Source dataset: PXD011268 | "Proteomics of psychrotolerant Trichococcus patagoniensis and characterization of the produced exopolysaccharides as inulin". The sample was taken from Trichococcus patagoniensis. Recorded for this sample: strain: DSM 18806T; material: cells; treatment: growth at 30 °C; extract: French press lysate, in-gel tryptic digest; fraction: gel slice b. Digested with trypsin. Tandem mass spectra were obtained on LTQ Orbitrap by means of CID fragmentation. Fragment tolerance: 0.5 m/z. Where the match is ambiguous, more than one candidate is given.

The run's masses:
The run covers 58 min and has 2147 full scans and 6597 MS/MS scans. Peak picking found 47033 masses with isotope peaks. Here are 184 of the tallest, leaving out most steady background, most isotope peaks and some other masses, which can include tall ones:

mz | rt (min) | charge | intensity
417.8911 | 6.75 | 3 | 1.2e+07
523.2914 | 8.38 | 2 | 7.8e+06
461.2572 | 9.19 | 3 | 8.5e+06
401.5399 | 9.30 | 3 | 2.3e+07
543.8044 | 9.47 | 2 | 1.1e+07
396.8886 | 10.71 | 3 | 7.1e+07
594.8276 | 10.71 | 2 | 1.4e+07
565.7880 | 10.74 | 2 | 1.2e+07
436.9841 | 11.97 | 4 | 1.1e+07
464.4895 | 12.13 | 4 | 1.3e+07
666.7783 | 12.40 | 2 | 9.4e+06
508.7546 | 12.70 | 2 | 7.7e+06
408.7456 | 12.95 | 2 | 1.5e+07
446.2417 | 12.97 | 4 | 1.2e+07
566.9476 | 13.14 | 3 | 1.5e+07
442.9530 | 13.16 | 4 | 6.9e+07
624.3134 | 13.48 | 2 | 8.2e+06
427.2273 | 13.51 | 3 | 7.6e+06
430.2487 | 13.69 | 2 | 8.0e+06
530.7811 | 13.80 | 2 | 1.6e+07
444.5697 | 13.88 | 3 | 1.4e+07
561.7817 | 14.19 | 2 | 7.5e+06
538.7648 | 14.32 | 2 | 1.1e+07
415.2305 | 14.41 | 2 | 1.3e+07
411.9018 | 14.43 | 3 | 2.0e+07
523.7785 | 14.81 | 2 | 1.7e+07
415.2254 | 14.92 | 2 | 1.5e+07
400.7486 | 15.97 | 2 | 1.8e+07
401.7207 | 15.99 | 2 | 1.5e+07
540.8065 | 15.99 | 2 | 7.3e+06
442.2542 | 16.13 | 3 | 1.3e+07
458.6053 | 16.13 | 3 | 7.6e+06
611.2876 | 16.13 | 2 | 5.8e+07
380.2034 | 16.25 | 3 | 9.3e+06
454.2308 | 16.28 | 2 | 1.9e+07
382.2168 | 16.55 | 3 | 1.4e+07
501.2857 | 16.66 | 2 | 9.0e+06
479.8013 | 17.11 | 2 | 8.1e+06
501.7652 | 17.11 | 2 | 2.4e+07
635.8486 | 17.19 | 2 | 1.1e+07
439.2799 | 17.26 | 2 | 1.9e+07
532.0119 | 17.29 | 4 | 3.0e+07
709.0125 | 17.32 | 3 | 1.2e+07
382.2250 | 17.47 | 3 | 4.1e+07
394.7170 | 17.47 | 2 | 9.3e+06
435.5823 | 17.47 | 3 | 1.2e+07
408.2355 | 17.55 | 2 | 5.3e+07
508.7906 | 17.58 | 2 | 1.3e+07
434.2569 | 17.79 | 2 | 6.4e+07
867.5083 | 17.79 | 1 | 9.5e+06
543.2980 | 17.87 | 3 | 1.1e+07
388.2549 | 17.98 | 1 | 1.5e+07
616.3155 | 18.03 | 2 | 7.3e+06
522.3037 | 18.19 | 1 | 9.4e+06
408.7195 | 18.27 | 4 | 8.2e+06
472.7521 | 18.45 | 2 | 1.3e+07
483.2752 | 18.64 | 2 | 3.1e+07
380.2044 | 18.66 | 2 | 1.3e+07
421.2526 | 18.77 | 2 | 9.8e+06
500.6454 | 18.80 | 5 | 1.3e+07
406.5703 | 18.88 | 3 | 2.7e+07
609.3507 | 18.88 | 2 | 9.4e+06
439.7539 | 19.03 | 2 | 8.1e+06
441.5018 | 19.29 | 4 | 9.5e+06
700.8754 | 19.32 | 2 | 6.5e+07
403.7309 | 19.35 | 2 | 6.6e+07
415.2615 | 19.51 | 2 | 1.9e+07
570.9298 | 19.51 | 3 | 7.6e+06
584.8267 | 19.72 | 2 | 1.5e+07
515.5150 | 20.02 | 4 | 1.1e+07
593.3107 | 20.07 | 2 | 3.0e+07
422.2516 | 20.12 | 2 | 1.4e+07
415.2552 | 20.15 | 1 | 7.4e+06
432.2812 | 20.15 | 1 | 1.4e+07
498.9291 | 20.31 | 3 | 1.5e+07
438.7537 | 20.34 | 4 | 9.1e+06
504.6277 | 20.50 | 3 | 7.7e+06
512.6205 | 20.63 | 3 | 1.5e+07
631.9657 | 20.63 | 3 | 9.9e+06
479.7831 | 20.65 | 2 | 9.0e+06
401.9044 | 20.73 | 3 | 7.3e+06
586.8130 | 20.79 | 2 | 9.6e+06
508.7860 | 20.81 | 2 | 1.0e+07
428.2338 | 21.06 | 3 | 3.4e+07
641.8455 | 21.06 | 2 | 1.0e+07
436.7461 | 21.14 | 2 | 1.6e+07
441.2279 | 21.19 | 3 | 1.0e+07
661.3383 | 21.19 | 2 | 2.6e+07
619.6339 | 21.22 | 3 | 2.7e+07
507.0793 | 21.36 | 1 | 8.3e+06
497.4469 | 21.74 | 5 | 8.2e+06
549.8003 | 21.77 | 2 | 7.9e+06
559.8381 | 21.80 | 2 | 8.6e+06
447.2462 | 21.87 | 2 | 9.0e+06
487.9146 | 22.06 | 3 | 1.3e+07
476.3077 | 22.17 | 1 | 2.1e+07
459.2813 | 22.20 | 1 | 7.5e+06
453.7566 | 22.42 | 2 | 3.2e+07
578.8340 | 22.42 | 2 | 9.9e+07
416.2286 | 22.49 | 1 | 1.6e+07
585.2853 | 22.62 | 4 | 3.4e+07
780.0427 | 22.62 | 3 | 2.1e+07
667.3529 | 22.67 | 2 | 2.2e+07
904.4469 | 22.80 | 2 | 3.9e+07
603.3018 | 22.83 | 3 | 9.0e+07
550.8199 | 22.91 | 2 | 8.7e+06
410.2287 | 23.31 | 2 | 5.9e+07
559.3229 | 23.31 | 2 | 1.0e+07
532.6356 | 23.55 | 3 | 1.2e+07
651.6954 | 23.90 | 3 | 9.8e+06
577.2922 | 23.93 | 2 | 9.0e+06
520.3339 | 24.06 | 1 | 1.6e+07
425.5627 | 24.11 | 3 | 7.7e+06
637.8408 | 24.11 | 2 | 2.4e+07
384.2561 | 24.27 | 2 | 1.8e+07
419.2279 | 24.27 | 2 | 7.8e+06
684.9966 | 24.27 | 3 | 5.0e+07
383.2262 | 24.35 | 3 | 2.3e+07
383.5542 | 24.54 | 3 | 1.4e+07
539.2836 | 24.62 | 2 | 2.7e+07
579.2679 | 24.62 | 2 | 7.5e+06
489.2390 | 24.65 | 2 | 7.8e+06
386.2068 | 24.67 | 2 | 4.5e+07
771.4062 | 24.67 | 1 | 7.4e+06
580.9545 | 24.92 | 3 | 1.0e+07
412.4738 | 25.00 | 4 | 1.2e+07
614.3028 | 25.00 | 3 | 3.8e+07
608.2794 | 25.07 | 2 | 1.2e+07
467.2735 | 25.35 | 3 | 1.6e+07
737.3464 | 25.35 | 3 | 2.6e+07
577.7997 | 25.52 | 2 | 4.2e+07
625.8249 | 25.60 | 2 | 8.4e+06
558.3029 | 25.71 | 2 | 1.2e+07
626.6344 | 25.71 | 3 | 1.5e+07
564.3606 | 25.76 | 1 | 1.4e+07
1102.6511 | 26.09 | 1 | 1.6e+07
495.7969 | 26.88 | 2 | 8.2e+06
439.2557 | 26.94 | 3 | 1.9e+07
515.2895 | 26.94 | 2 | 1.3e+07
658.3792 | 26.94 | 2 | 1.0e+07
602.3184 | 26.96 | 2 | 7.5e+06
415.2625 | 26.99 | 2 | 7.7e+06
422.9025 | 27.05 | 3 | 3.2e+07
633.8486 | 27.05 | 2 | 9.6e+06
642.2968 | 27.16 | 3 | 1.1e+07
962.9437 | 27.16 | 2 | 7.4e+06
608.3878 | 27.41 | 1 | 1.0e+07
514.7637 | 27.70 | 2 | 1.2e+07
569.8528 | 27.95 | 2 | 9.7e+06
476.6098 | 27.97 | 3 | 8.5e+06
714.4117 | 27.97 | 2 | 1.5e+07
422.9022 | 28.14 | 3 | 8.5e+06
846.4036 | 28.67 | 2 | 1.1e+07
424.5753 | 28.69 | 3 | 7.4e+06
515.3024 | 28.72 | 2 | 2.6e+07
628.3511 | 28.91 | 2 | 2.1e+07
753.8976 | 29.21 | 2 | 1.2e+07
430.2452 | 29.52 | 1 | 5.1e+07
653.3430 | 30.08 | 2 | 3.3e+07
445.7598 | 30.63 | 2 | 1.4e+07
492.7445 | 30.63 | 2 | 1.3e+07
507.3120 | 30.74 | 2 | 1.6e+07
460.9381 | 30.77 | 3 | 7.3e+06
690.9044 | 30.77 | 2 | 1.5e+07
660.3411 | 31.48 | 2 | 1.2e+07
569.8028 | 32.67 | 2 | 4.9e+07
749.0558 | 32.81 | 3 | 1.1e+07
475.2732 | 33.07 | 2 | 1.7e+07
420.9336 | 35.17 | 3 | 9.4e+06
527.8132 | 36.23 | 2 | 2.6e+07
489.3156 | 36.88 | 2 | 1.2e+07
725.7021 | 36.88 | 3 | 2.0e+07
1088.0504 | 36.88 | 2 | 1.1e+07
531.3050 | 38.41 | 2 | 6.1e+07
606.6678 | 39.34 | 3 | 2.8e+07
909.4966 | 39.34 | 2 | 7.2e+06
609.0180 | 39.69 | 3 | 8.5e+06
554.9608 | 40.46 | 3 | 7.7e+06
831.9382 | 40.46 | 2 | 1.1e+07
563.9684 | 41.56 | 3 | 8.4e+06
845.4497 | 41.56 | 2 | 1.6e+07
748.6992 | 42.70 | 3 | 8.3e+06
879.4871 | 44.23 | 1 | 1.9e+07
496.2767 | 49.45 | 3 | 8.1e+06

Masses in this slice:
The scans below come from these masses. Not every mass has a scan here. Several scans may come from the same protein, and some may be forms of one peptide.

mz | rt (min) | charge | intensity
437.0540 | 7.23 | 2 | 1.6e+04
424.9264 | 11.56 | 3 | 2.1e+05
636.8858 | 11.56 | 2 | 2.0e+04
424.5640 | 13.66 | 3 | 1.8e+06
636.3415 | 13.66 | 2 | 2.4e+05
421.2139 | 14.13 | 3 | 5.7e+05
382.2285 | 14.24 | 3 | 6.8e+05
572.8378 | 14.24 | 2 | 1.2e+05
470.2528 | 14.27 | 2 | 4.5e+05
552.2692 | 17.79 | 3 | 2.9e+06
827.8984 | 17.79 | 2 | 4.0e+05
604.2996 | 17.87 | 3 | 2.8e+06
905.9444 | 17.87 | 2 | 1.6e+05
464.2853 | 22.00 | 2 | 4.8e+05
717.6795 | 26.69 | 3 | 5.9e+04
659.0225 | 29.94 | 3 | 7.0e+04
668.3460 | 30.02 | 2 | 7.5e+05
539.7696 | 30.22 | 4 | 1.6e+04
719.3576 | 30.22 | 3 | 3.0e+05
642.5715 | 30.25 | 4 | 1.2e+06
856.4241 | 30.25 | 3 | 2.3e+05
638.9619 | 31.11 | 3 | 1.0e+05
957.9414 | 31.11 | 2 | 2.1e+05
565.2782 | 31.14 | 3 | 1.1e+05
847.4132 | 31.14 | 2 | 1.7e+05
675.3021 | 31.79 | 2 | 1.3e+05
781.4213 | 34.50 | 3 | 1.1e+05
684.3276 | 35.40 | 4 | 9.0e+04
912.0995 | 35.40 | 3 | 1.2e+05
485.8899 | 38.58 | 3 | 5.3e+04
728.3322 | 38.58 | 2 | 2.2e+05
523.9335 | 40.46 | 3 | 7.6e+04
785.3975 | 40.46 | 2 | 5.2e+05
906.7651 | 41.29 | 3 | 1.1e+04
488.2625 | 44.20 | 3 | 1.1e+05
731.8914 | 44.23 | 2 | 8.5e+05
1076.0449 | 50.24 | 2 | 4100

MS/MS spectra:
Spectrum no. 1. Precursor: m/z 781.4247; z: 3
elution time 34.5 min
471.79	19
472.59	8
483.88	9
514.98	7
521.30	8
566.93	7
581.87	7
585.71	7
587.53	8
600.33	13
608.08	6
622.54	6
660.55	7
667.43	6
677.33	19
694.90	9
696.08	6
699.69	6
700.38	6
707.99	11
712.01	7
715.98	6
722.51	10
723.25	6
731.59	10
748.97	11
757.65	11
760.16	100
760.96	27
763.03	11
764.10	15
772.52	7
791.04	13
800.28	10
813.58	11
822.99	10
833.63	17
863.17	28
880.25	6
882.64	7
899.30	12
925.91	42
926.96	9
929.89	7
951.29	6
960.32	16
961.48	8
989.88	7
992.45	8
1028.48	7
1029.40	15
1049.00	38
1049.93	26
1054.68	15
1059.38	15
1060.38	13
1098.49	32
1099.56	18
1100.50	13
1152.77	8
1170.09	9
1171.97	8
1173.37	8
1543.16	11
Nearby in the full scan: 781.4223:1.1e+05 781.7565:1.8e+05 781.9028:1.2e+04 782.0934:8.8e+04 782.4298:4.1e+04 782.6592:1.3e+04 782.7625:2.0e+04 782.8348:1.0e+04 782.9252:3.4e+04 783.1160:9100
Proposed peptide: SM[+15.9949]EKGQPWVIAAEVTVKPEVK (0.99)
Marked peaks: 514.98 is y9++, 585.71 is y11++, 600.33 is y5, 622.54 is b11++, 660.55 is y18+++, 677.33 is b6, 722.51 is b13++, 763.03 is b14-H2O++, 800.28 is y7, 813.58 is b15-H2O++, 833.63 is y15++, 899.30 is y8, 925.91 is y17++, 960.32 is b8, 961.48 is b8 iso1, 989.88 is y18++, 1028.48 is y9, 1049.00 is b19++, 1054.68 is y19++, 1059.38 is b9, 1098.49 is b20++

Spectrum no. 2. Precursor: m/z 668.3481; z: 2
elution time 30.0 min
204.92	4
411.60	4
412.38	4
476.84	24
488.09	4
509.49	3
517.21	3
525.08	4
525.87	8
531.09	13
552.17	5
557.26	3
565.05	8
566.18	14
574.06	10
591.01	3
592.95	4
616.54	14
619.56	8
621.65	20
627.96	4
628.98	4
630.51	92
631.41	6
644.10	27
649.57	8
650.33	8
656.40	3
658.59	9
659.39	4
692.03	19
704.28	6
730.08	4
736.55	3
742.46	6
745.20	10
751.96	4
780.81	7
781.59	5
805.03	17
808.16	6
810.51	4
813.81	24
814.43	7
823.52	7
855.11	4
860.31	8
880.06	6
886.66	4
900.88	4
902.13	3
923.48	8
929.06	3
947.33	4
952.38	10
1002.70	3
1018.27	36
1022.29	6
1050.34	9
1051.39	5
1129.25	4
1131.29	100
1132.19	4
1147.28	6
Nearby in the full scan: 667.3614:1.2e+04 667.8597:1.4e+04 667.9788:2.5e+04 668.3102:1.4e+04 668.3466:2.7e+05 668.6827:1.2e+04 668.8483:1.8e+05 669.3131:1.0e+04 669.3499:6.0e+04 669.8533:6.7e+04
Proposed peptide: KAMSIITDSAIEG (0.99)
Marked peaks: 204.92 is y2, 531.09 is b5, 566.18 is b11++, 591.01 is y6, 630.51 is b12++, 644.10 is b6, 692.03 is y7, 745.20 is b7, 805.03 is y8, 860.31 is b8, 947.33 is b9, 1018.27 is b10, 1131.29 is b11, 1132.19 is b11 iso1

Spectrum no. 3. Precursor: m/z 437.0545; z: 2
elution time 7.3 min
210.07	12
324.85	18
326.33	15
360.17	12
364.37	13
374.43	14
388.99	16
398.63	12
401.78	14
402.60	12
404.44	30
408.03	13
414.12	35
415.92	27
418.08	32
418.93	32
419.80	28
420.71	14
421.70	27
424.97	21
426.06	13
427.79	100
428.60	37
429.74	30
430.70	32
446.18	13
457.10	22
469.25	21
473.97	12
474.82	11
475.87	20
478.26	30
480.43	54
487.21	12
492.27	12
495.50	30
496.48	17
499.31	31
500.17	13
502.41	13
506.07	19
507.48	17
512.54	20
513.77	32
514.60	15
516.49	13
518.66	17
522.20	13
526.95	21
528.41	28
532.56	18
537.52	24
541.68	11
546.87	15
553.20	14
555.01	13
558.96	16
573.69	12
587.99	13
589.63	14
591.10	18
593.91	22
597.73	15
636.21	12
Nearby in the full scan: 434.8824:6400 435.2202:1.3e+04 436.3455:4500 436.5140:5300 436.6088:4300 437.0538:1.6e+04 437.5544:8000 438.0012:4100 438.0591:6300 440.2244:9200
Proposed peptide: no peptide assigned

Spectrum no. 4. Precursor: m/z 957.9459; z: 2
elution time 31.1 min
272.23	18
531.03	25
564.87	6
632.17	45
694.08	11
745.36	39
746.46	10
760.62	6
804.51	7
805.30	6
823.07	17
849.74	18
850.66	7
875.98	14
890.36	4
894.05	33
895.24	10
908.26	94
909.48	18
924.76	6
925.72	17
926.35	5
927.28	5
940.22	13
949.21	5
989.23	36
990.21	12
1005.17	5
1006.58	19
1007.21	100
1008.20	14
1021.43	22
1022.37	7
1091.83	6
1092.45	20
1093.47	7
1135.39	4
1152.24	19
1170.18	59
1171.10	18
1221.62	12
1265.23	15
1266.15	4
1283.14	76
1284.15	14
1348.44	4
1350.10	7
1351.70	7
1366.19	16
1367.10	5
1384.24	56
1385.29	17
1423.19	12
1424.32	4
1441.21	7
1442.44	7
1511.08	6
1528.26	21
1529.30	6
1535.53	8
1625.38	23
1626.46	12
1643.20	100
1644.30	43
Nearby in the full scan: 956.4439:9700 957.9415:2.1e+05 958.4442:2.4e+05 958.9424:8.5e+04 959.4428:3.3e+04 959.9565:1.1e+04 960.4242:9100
Proposed peptide: TDYGQEEAIYLTGSDPR (0.99)
Marked peaks: 272.23 is y2, 531.03 is y5, 564.87 is b5, 632.17 is y6, 694.08 is b6, 745.36 is y7, 746.46 is y7 iso1, 823.07 is b7, 849.74 is y15++, 875.98 is b8-H2O, 890.36 is y8-H2O, 894.05 is b8, 895.24 is b8 iso1, 908.26 is y8, 989.23 is b9-H2O, 1007.21 is b9, 1008.20 is b9 iso1, 1021.43 is y9, 1022.37 is y9 iso1, 1092.45 is y10, 1093.47 is y10 iso1, 1152.24 is b10-H2O, 1170.18 is b10, 1171.10 is b10 iso1, 1221.62 is y11, 1265.23 is b11-H2O, 1266.15 is b11-H2O iso1, 1283.14 is b11, 1284.15 is b11 iso1, 1384.24 is b12, 1385.29 is b12 iso1, 1441.21 is b13, 1528.26 is b14, 1529.30 is b14 iso1, 1535.53 is y14, 1625.38 is b15-H2O

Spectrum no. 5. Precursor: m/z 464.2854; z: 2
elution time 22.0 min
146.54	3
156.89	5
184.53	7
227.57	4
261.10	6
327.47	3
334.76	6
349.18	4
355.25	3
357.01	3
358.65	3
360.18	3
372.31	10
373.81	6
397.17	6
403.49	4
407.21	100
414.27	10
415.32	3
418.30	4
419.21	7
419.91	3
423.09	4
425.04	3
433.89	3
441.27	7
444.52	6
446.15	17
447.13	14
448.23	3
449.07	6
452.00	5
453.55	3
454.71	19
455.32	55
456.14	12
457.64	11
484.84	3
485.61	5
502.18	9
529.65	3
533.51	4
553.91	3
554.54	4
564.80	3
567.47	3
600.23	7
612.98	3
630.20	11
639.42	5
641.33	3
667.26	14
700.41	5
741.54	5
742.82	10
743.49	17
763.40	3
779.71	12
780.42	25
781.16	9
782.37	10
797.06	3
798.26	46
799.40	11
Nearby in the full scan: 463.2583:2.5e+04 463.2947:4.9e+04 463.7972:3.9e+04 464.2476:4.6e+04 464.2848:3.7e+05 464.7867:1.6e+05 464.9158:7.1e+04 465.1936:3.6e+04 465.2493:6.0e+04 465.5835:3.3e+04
Proposed peptide: ALIQQLNK (0.98)
Marked peaks: 261.10 is y2, 372.31 is y6++, 455.32 is prec-H2O++, 502.18 is y4, 630.20 is y5, 667.26 is b6, 743.49 is y6, 763.40 is b7-H2O

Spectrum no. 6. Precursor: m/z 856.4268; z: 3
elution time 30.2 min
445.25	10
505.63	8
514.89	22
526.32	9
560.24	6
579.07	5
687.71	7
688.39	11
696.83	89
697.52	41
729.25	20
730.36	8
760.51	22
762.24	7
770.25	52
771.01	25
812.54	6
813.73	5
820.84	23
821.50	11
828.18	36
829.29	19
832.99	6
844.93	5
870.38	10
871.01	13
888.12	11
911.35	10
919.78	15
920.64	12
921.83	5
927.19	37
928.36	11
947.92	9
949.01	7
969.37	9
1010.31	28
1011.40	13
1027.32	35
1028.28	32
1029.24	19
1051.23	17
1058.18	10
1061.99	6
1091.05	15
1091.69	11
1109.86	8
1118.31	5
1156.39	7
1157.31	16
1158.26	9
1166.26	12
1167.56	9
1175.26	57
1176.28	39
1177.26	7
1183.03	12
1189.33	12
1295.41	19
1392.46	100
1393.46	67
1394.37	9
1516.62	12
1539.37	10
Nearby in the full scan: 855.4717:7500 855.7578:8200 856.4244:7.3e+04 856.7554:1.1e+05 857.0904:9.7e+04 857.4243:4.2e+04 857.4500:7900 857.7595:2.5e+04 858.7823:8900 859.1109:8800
Proposed peptide: AGEEKDVVVTFPEDYQAEDLKGK (0.99)
Marked peaks: 445.25 is y4, 514.89 is b5 or b10++, 526.32 is y9++, 560.24 is y5, 579.07 is b11-H2O++, 687.71 is y12-H2O++, 696.83 is y12++, 729.25 is b7, 730.36 is b7 iso1, 770.25 is y13++, 820.84 is y14++, 828.18 is b8, 829.29 is b8 iso1, 870.38 is y15++, 888.12 is y8, 919.78 is y16++, 927.19 is b9, 928.36 is b9 iso1, 969.37 is y17++, 1010.31 is b10-H2O, 1011.40 is b10-H2O iso1, 1027.32 is y18++, 1051.23 is y9, 1061.99 is b19++, 1091.05 is y19++, 1118.31 is b20++, 1157.31 is b11-H2O, 1158.26 is b11-H2O iso1, 1166.26 is y10, 1175.26 is b11, 1176.28 is b11 iso1, 1295.41 is y11, 1392.46 is y12, 1393.46 is y12 iso1, 1516.62 is b14, 1539.37 is y13

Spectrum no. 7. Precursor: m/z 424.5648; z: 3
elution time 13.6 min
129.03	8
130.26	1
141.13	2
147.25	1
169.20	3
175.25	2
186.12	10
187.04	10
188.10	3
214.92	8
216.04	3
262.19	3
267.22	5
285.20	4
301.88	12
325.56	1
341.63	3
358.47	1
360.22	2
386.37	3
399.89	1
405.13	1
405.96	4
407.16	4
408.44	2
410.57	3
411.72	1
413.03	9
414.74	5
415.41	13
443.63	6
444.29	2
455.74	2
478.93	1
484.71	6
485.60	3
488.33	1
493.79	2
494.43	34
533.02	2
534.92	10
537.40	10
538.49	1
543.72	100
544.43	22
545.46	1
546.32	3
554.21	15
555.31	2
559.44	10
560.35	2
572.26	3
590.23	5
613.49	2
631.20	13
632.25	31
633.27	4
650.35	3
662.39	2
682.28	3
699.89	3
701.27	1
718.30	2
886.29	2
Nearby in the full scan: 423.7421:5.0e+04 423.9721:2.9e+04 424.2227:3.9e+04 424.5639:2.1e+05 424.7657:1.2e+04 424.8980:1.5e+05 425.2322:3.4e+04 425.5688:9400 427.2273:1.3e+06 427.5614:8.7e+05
Proposed peptide: GKVTGFKEYSR (0.99)
Marked peaks: 175.25 is y1, 186.12 is b2, 262.19 is y2, 267.22 is b3-H2O, 285.20 is b3, 341.63 is y5++, 386.37 is b4, 415.41 is y6++ or b8-H2O++, 443.63 is y7++, 494.43 is y8++, 534.92 is y9-H2O++, 543.72 is y9++, 554.21 is y4, 555.31 is y4 iso1, 590.23 is b6, 682.28 is y5

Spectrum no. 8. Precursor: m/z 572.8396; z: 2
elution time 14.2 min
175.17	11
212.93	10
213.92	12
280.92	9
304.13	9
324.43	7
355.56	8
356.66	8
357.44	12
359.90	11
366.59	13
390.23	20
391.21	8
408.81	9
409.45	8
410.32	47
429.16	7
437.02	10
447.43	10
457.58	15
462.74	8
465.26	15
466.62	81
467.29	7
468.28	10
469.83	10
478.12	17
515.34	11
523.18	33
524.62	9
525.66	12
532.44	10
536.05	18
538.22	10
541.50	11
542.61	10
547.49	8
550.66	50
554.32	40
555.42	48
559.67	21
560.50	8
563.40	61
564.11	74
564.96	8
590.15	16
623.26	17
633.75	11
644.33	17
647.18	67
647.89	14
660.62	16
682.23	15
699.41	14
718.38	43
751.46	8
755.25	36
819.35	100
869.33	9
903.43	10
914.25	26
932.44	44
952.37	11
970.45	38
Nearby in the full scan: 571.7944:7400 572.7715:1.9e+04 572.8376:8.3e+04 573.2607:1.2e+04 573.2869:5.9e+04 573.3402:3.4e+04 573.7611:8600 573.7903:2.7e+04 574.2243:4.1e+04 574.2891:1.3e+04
Proposed peptide: VLITAGGTKER (0.99)
Marked peaks: 175.17 is y1, 212.93 is b2, 304.13 is y2, 324.43 is y6++, 359.90 is y7++, 409.45 is b4-H2O, 410.32 is y8++, 466.62 is y9++, 523.18 is y10++, 555.42 is b6, 564.11 is prec-H2O++, 590.15 is y5, 647.18 is y6, 718.38 is y7, 819.35 is y8, 932.44 is y9, 952.37 is b10-H2O, 970.45 is b10

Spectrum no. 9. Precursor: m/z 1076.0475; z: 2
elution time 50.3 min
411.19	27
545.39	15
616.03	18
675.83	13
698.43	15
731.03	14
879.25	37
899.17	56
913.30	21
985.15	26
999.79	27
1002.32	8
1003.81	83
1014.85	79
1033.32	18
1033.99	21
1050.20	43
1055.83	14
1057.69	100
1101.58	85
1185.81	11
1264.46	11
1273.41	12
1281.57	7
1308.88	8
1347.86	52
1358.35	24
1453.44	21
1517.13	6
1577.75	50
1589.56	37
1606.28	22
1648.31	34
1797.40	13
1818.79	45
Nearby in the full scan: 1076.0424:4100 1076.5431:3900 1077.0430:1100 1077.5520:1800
Proposed peptide: M[+15.9949]ANGIADDFVSTALLATTAPR (0.90)
Marked peaks: 545.39 is y5, 616.03 is y6, 913.30 is y9, 1002.32 is y20++, 1014.85 is y10, 1033.32 is b10-NH3, 1050.20 is b10, 1101.58 is y11, 1281.57 is a13, 1347.86 is y13, 1577.75 is y15, 1818.79 is y18

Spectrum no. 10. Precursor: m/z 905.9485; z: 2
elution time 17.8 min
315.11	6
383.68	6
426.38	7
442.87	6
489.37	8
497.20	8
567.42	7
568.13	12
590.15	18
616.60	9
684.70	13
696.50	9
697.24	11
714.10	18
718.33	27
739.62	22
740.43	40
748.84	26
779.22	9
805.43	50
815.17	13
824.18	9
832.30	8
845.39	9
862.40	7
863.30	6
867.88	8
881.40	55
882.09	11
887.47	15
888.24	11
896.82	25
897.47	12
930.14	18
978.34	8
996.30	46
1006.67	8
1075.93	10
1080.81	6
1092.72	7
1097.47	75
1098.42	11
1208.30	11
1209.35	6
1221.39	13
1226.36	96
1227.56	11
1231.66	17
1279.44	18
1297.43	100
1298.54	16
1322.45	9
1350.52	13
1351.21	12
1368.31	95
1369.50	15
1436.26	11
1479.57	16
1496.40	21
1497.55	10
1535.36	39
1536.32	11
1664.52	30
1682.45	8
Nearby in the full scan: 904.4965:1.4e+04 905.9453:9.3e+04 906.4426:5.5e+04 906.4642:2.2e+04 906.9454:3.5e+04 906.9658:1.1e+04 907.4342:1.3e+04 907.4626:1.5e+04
Proposed peptide: SNIQAAETDYKTNVEK (0.99)
Marked peaks: 315.11 is b3, 442.87 is b4, 497.20 is b5-NH3, 568.13 is b6-NH3, 590.15 is y5, 684.70 is y12++, 697.24 is b7-NH3, 714.10 is b7, 718.33 is y6, 748.84 is y13++, 805.43 is y14++, 815.17 is b8, 862.40 is y15++, 881.40 is y7, 896.82 is prec-H2O++, 930.14 is b9, 978.34 is y8-H2O, 996.30 is y8, 1097.47 is y9, 1098.42 is y9 iso1, 1208.30 is y10-H2O, 1221.39 is b11, 1226.36 is y10, 1279.44 is y11-H2O, 1297.43 is y11, 1298.54 is y11 iso1, 1322.45 is b12, 1350.52 is y12-H2O, 1368.31 is y12, 1369.50 is y12 iso1, 1436.26 is b13, 1479.57 is y13-NH3, 1496.40 is y13, 1497.55 is y13 iso1, 1535.36 is b14, 1536.32 is b14 iso1, 1664.52 is b15

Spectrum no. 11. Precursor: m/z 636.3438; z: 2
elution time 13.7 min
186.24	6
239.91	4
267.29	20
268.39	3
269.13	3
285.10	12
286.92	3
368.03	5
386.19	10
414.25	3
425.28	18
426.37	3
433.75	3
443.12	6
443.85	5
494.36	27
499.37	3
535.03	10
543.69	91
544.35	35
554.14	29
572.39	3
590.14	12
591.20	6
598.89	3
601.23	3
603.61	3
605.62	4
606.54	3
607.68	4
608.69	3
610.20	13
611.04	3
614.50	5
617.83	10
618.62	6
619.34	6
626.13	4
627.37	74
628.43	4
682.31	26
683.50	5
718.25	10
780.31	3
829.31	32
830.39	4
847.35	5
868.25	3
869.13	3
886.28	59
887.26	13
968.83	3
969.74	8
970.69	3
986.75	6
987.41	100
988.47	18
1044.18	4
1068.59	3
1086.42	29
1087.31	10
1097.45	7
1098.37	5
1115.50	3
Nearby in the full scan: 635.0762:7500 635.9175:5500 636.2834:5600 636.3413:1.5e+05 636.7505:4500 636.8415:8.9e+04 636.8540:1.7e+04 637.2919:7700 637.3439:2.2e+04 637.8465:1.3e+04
The same neutral mass as scan 7, in a different charge state and at about the same time. Shared peaks include scan 7's b3, b4, b6, y4, y5, y8++ and y9++.
Proposed peptide: GKVTGFKEYSR (0.99)
Marked peaks: 285.10 is b3, 386.19 is b4, 425.28 is y3 or b5-H2O, 443.12 is b5, 494.36 is y8++, 543.69 is y9++, 554.14 is y4, 590.14 is b6, 591.20 is b6 iso1, 607.68 is y10++, 627.37 is prec-H2O++, 682.31 is y5, 683.50 is y5 iso1, 718.25 is b7, 829.31 is y6, 847.35 is b8, 868.25 is y7-H2O, 886.28 is y7, 887.26 is y7 iso1, 987.41 is y8, 988.47 is y8 iso1, 1086.42 is y9, 1087.31 is y9 iso1, 1097.45 is b10, 1098.37 is b10 iso1

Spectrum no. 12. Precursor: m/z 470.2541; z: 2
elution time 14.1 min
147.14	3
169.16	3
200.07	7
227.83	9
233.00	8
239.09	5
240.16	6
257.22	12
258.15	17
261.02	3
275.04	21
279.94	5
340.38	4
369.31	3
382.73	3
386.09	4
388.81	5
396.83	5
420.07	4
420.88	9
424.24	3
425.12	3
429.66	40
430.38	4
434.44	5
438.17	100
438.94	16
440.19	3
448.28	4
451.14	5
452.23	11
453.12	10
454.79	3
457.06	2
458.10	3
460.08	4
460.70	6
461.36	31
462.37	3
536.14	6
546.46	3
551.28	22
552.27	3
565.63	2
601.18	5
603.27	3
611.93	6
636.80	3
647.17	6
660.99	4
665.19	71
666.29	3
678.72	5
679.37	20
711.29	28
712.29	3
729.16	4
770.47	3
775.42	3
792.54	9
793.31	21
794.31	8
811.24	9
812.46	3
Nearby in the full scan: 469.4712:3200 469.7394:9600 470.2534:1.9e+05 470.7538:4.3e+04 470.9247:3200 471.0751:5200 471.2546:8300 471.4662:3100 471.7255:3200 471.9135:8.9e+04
Proposed peptide: M[+15.9949]LKFEQK (0.99)
Marked peaks: 147.14 is y1, 233.00 is a2, 257.22 is y2-H2O, 258.15 is y2-NH3, 261.02 is b2, 275.04 is y2, 386.09 is y3-H2O, 461.36 is prec-H2O++, 536.14 is b4, 551.28 is y4, 552.27 is y4 iso1, 647.17 is b5-H2O, 665.19 is b5, 666.29 is b5 iso1, 679.37 is y5, 792.54 is y6, 793.31 is b6, 794.31 is b6 iso1

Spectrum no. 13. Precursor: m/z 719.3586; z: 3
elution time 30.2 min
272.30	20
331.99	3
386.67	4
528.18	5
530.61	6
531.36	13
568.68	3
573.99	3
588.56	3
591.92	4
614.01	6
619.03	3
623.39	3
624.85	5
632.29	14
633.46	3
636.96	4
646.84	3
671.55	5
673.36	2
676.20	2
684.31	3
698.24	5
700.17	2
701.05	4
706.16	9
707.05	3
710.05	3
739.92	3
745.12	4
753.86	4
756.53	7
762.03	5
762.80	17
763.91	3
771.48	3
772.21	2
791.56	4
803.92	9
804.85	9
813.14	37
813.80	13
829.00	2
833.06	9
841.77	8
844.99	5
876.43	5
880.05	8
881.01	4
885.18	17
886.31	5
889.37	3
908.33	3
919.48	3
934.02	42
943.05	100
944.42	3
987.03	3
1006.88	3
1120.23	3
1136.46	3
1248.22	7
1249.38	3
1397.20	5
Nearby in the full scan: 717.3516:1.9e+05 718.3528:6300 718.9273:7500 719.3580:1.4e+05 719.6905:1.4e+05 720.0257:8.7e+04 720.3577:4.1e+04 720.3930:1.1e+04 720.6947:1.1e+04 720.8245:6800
Against scan 4, the neutral mass is about 241.18 Da heavier. Recurring here: that scan's y2, y5 and y6.
Proposed peptide: LKTDYGQEEAIYLTGSDPR (0.99)
Marked peaks: 272.30 is y2, 531.36 is y5, 624.85 is b11++, 632.29 is y6, 633.46 is y6 iso1, 706.16 is b12++, 739.92 is y13++, 762.80 is b13++, 804.85 is b14-H2O++ or b14-NH3++, 813.14 is b14++, 833.06 is b15-H2O++, 841.77 is b15++ or y15-NH3++, 885.18 is b16++, 934.02 is b17-H2O++, 943.05 is b17++

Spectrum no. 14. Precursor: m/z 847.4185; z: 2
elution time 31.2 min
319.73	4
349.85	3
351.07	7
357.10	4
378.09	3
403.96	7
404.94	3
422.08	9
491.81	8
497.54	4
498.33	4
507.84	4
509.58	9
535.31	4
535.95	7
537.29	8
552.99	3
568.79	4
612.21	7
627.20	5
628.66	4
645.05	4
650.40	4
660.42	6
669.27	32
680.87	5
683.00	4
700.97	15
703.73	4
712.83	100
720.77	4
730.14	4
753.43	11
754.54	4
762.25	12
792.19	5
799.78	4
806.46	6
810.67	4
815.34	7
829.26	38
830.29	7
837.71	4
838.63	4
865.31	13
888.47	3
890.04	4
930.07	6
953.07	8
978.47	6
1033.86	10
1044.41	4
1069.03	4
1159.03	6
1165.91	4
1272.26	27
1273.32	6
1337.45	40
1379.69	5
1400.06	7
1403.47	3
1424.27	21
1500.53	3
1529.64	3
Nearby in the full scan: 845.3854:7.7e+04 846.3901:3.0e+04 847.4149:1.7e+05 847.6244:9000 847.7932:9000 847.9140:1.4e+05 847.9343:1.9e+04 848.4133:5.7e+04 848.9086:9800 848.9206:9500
Proposed peptide: GLVSPDM[+15.9949]LTNDIQM[+15.9949]K (0.99)
Marked peaks: 357.10 is b4, 422.08 is y3, 669.27 is y11++, 712.83 is y12++, 753.43 is y13-H2O++, 762.25 is y13++, 829.26 is b8, 830.29 is b8 iso1, 865.31 is y7, 978.47 is y8, 1044.41 is b10, 1337.45 is y11, 1529.64 is b14-H2O

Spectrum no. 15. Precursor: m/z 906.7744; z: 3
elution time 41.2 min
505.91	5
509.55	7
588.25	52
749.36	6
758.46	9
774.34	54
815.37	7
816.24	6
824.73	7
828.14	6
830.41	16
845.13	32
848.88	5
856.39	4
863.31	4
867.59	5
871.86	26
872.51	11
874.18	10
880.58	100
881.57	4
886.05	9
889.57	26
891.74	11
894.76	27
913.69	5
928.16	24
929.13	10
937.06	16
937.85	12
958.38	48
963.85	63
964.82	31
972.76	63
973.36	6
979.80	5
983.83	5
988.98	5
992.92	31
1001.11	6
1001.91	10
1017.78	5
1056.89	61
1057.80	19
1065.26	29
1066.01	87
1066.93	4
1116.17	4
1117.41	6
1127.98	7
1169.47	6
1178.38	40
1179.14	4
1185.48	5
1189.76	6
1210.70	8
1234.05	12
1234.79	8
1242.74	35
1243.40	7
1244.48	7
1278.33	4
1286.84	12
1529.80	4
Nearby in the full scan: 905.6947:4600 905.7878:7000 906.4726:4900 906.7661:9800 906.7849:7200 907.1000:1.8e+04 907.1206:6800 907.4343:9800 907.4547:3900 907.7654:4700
Proposed peptide: GVHMAM[+15.9949]DFLTANTQNILAGEPQESK (0.50) / GVHM[+15.9949]AMDFLTANTQNILAGEPQESK (0.50)
The doubt is over which residue is modified.
Marked peaks for the first candidate: 588.25 is y5, 758.46 is b14-H2O++ or b7, 774.34 is y7, 815.37 is b15-H2O++, 845.13 is y8, 871.86 is b16-H2O++, 880.58 is b16++, 958.38 is y9, 963.85 is b18-H2O++, 972.76 is b18++, 1001.91 is b19++, 1056.89 is b20-H2O++, 1066.01 is b20++, 1178.38 is b22++, 1185.48 is y11, 1234.05 is b23-H2O++, 1242.74 is b23++, 1286.84 is b24++

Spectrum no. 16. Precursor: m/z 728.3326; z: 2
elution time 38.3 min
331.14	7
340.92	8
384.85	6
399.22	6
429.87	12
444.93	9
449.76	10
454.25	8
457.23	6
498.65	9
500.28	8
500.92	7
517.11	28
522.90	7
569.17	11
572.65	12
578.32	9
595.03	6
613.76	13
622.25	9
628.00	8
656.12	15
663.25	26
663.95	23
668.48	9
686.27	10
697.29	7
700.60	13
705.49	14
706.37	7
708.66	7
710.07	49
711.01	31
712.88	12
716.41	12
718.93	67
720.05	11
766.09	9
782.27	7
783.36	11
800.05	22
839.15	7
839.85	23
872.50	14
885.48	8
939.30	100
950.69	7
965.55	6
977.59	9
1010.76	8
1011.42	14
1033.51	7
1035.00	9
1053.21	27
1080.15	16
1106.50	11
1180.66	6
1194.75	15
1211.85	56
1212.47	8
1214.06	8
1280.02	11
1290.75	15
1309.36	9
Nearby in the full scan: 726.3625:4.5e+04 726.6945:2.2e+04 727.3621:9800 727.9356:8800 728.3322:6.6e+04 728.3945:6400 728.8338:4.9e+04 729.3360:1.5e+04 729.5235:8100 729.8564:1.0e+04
Proposed peptide: DADTNPWPEWPK (0.99)
Marked peaks: 384.85 is b4-H2O, 429.87 is y3, 517.11 is b5, 656.12 is y5, 718.93 is prec-H2O++, 782.27 is b7-H2O, 800.05 is b7, 939.30 is y7, 1053.21 is y8, 1309.36 is b11

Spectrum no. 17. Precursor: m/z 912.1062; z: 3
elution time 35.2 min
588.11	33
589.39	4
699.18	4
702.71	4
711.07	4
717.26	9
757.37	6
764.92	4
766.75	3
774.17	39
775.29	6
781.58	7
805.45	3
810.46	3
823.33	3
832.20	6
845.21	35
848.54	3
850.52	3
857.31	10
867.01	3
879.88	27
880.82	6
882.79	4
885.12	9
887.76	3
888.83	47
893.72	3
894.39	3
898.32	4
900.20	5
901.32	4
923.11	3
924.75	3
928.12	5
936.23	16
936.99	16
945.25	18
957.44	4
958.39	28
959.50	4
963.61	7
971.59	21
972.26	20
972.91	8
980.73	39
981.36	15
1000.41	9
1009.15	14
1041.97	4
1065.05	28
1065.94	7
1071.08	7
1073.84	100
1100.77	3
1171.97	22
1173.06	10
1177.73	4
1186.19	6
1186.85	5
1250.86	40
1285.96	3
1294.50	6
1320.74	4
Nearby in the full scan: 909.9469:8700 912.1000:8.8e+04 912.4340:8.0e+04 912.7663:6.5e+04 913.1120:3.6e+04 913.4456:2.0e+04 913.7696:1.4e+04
Proposed peptide: GVHM[+15.9949]AM[+15.9949]DFLTANTQNILAGEPQESK (0.99)
Marked peaks: 588.11 is y5, 717.26 is y6, 764.92 is y14++, 774.17 is y7 or b7, 832.20 is b15++, 845.21 is y8, 879.88 is b16-H2O++, 888.83 is b16++, 936.23 is b17-H2O++, 945.25 is b17++, 958.39 is y9, 959.50 is y9 iso1, 980.73 is y18++ or b18++, 1000.41 is b19-H2O++, 1009.15 is b19++, 1065.05 is b20-H2O++, 1073.84 is b20++, 1250.86 is b23++, 1294.50 is b24++

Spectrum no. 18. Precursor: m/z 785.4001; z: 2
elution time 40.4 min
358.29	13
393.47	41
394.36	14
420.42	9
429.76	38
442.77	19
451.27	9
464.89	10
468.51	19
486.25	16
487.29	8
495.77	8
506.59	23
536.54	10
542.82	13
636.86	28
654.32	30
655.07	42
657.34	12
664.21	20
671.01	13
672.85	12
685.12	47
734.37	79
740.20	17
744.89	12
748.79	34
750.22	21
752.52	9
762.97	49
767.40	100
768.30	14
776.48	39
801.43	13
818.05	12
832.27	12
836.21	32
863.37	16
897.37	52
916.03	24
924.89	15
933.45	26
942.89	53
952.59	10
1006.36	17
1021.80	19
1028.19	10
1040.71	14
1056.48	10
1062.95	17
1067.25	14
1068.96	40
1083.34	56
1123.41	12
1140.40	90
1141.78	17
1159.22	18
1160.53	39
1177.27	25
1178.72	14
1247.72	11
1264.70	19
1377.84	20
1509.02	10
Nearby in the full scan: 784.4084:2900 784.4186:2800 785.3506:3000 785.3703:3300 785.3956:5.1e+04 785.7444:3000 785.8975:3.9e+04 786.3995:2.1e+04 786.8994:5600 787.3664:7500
Proposed peptide: SLGTAGWYNNIAFR (0.99)
Marked peaks: 685.12 is y12++, 734.37 is y6, 776.48 is prec-H2O++, 836.21 is b8, 897.37 is y7, 1083.34 is y8, 1123.41 is y9-NH3, 1140.40 is y9, 1177.27 is b11

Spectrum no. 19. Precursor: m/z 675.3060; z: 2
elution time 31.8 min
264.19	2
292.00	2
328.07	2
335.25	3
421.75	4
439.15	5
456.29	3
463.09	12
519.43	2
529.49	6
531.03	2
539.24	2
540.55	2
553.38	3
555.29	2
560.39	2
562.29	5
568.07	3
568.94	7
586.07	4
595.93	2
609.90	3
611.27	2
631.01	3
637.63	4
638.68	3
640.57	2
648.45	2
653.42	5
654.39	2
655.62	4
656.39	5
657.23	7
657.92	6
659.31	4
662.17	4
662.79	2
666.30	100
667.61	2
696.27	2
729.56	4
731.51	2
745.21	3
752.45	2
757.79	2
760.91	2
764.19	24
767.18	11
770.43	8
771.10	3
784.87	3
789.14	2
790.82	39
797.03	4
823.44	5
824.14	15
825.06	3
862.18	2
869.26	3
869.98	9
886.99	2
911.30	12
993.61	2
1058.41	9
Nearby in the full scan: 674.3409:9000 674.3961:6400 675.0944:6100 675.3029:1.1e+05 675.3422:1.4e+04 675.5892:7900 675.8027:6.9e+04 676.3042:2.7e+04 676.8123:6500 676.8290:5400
Proposed peptide: QYFFSDVQC[+57.0215]R (0.99)
Marked peaks: 292.00 is b2, 439.15 is b3, 463.09 is y3, 562.29 is y4, 568.07 is b4-H2O, 666.30 is prec-H2O++, 764.19 is y6, 869.26 is b7-H2O, 911.30 is y7, 1058.41 is y8

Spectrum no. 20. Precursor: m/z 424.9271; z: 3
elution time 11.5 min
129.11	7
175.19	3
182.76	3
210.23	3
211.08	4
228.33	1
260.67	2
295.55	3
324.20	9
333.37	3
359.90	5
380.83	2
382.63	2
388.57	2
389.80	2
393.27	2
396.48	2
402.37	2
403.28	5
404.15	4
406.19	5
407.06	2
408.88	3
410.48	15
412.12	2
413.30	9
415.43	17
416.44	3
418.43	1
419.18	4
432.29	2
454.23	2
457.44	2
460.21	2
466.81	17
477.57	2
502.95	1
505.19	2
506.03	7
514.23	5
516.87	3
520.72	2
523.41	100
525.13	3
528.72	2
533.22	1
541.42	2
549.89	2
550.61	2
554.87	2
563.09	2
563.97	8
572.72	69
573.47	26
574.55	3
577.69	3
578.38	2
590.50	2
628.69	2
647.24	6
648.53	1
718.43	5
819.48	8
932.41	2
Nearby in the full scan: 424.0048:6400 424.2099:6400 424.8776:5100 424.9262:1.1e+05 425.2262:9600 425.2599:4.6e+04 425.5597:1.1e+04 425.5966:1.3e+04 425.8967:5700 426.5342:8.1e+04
Relative to scan 8, the neutral mass is about 128.09 Da heavier. Shared peaks include scan 8's y6, y7, y7++, y8, y8++, y9, y9++ and y10++. Shifted by that mass: that scan's y2 to 432.29 (y3 here).
Proposed peptide: KVLITAGGTKER (0.99)
Marked peaks: 175.19 is y1, 210.23 is b2-H2O, 359.90 is y7++, 410.48 is y8++, 415.43 is y3-NH3, 416.44 is y3-NH3 iso1, 419.18 is prec-H2O+++, 432.29 is y3, 466.81 is y9++, 523.41 is y10++, 572.72 is y11++, 647.24 is y6, 718.43 is y7, 819.48 is y8, 932.41 is y9

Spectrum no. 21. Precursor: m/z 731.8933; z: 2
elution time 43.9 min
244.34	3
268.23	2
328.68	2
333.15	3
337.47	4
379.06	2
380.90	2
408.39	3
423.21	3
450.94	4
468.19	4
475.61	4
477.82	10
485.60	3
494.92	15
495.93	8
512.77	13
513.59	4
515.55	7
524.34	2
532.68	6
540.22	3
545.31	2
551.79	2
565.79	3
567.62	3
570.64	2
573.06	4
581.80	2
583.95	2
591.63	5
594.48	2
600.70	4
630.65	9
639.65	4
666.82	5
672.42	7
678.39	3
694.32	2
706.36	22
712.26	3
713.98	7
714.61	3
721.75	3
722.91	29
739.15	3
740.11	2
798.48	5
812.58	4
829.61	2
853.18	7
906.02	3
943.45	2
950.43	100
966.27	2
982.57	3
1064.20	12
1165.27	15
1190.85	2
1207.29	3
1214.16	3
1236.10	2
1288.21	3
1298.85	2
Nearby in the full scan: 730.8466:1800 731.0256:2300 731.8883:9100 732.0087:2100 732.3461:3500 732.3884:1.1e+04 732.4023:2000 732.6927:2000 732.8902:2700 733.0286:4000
Proposed peptide: LALTNPFPEFTGR (0.99)
Marked peaks: 333.15 is y3, 475.61 is y8++, 494.92 is b5-H2O, 532.68 is y9++, 630.65 is y11-H2O++, 639.65 is y11++, 706.36 is y6, 722.91 is prec-H2O++, 739.15 is b7-H2O, 853.18 is y7, 950.43 is y8, 966.27 is b9-NH3, 1064.20 is y9, 1165.27 is y10

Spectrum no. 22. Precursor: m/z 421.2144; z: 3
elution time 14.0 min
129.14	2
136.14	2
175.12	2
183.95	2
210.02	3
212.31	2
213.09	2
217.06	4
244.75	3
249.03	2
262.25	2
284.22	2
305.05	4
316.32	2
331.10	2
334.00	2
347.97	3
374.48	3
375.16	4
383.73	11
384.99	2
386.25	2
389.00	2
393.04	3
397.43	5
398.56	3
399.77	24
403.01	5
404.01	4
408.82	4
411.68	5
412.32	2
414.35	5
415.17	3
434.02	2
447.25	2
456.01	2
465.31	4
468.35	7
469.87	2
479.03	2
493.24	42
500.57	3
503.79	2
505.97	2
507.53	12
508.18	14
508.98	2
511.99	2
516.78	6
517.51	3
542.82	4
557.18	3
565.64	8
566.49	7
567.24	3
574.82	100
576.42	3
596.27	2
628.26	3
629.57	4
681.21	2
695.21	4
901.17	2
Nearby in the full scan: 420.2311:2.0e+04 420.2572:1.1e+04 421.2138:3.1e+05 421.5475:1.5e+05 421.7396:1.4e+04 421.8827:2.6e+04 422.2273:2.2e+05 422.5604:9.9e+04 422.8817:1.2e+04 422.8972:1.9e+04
Proposed peptide: IYRDM[+15.9949]VYGTK (0.99)
Marked peaks: 284.22 is y5++, 305.05 is y3, 383.73 is y9+++, 493.24 is y8++, 508.18 is b8++, 567.24 is y5, 574.82 is y9++, 695.21 is b5

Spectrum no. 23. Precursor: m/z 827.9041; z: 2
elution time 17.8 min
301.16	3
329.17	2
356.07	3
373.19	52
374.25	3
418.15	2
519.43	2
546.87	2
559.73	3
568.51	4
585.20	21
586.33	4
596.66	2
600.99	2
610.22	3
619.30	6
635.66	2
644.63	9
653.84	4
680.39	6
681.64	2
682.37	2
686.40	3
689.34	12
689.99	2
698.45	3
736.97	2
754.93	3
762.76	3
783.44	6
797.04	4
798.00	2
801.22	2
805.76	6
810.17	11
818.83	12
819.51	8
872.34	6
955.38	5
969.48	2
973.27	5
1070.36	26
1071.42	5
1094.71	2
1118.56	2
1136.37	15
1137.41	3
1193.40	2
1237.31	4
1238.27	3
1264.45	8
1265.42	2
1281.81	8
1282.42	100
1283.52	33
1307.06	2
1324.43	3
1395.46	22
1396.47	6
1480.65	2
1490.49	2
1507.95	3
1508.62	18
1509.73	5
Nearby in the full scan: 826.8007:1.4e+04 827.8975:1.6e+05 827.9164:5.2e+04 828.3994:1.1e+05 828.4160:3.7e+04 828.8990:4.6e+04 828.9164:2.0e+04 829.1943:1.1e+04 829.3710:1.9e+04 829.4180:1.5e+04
Proposed peptide: RTDPDTGETYTSAIK (0.99)
Marked peaks: 356.07 is b3-NH3, 373.19 is b3, 374.25 is b3 iso1, 418.15 is y4, 585.20 is b5, 586.33 is b5 iso1, 682.37 is y6, 686.40 is b6, 689.34 is b13-H2O++, 783.44 is y7, 818.83 is prec-H2O++, 872.34 is b8, 955.38 is b9-H2O, 969.48 is y9, 973.27 is b9, 1070.36 is y10, 1071.42 is y10 iso1, 1118.56 is b10-H2O, 1136.37 is b10, 1137.41 is b10 iso1, 1237.31 is b11, 1238.27 is b11 iso1, 1264.45 is y12-H2O, 1282.42 is y12, 1283.52 is y12 iso1, 1324.43 is b12, 1395.46 is b13, 1396.47 is b13 iso1, 1508.62 is b14, 1509.73 is b14 iso1

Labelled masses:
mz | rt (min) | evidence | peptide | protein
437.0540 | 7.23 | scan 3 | not assigned | -
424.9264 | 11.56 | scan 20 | KVLITAGGTKER | coaBC
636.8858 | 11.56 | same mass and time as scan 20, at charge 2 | KVLITAGGTKER | coaBC
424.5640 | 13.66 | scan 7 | GKVTGFKEYSR | Glutamate synthase (NADH) small subunit (A0A2T5IMU9)
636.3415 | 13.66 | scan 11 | GKVTGFKEYSR | Glutamate synthase (NADH) small subunit (A0A2T5IMU9)
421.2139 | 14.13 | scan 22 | IYRDM[+15.9949]VYGTK | trans-2-enoyl-CoA reductase (NAD(+)) (A0A2T5IEH6)
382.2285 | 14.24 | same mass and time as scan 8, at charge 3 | VLITAGGTKER | coaBC
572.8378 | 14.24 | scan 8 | VLITAGGTKER | coaBC
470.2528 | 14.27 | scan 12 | M[+15.9949]LKFEQK | trans-2-enoyl-CoA reductase (NAD(+)) (A0A2T5IEH6)
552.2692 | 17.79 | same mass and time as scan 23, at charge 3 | RTDPDTGETYTSAIK | trans-2-enoyl-CoA reductase (NAD(+)) (A0A2T5IEH6)
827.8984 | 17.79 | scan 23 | RTDPDTGETYTSAIK | trans-2-enoyl-CoA reductase (NAD(+)) (A0A2T5IEH6)
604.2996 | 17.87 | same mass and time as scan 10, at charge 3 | SNIQAAETDYKTNVEK | Glutamate synthase (NADH) small subunit (A0A2T5IMU9)
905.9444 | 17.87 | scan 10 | SNIQAAETDYKTNVEK | Glutamate synthase (NADH) small subunit (A0A2T5IMU9)
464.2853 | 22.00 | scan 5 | ALIQQLNK | trans-2-enoyl-CoA reductase (NAD(+)) (A0A2T5IEH6)
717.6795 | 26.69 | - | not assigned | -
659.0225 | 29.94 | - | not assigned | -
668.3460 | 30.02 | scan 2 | KAMSIITDSAIEG | tig
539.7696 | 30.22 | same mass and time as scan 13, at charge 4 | LKTDYGQEEAIYLTGSDPR | Glutamate synthase (NADH) small subunit (A0A2T5IMU9)
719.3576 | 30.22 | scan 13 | LKTDYGQEEAIYLTGSDPR | Glutamate synthase (NADH) small subunit (A0A2T5IMU9)
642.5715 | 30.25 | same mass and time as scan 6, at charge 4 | AGEEKDVVVTFPEDYQAEDLKGK | tig
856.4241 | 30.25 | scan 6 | AGEEKDVVVTFPEDYQAEDLKGK | tig
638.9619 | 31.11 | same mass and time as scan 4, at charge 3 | TDYGQEEAIYLTGSDPR | Glutamate synthase (NADH) small subunit (A0A2T5IMU9)
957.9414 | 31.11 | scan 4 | TDYGQEEAIYLTGSDPR | Glutamate synthase (NADH) small subunit (A0A2T5IMU9)
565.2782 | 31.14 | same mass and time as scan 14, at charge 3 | GLVSPDM[+15.9949]LTNDIQM[+15.9949]K | tig
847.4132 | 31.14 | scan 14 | GLVSPDM[+15.9949]LTNDIQM[+15.9949]K | tig
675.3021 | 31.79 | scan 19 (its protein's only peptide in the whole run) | QYFFSDVQC[+57.0215]R | 6-phospho-beta-glucosidase (A0A2T5INP3) (rests on one peptide)
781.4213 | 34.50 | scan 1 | SM[+15.9949]EKGQPWVIAAEVTVKPEVK | tig
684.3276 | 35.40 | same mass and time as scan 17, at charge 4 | GVHM[+15.9949]AM[+15.9949]DFLTANTQNILAGEPQESK | Glutamate synthase (NADH) small subunit (A0A2T5IMU9)
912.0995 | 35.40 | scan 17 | GVHM[+15.9949]AM[+15.9949]DFLTANTQNILAGEPQESK | Glutamate synthase (NADH) small subunit (A0A2T5IMU9)
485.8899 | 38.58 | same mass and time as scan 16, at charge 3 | DADTNPWPEWPK | Glutamate synthase (NADH) small subunit (A0A2T5IMU9)
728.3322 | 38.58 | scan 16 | DADTNPWPEWPK | Glutamate synthase (NADH) small subunit (A0A2T5IMU9)
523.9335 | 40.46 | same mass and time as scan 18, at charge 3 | SLGTAGWYNNIAFR | trans-2-enoyl-CoA reductase (NAD(+)) (A0A2T5IEH6)
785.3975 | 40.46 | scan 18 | SLGTAGWYNNIAFR | trans-2-enoyl-CoA reductase (NAD(+)) (A0A2T5IEH6)
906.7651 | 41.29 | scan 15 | GVHMAM[+15.9949]DFLTANTQNILAGEPQESK (site uncertain) | Glutamate synthase (NADH) small subunit (A0A2T5IMU9)
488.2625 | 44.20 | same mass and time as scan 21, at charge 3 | LALTNPFPEFTGR | Glutamate synthase (NADH) small subunit (A0A2T5IMU9)
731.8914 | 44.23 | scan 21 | LALTNPFPEFTGR | Glutamate synthase (NADH) small subunit (A0A2T5IMU9)
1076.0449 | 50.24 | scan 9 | M[+15.9949]ANGIADDFVSTALLATTAPR | coaBC

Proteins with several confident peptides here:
- Scans 1, 2, 6 and 14: 4 peptides of Trigger factor (tig, A0A2T5ILQ5). These scans cover residues 97-117, 208-230 and 399-426 of its 426 residues.
- Scans 4, 7, 10, 11, 13, 15, 16, 17 and 21: 7 peptides of Glutamate synthase (NADH) small subunit (C8U37_10540, A0A2T5IMU9). These scans cover residues 2-12, 92-104, 261-285, 331-342, 344-362 and 439-454 of its 493 residues.
- Scans 5, 12, 18, 22 and 23: 5 peptides of trans-2-enoyl-CoA reductase (NAD(+)) (C8U37_11826, A0A2T5IEH6). These scans cover residues 1-7, 83-96, 146-160, 313-322 and 348-355 of its 398 residues.
- Scans 8, 9 and 20: 3 peptides of Coenzyme A biosynthesis bifunctional protein CoaBC (coaBC, A0A2T5IL40). These scans cover residues 97-117 and 192-203 of its 406 residues.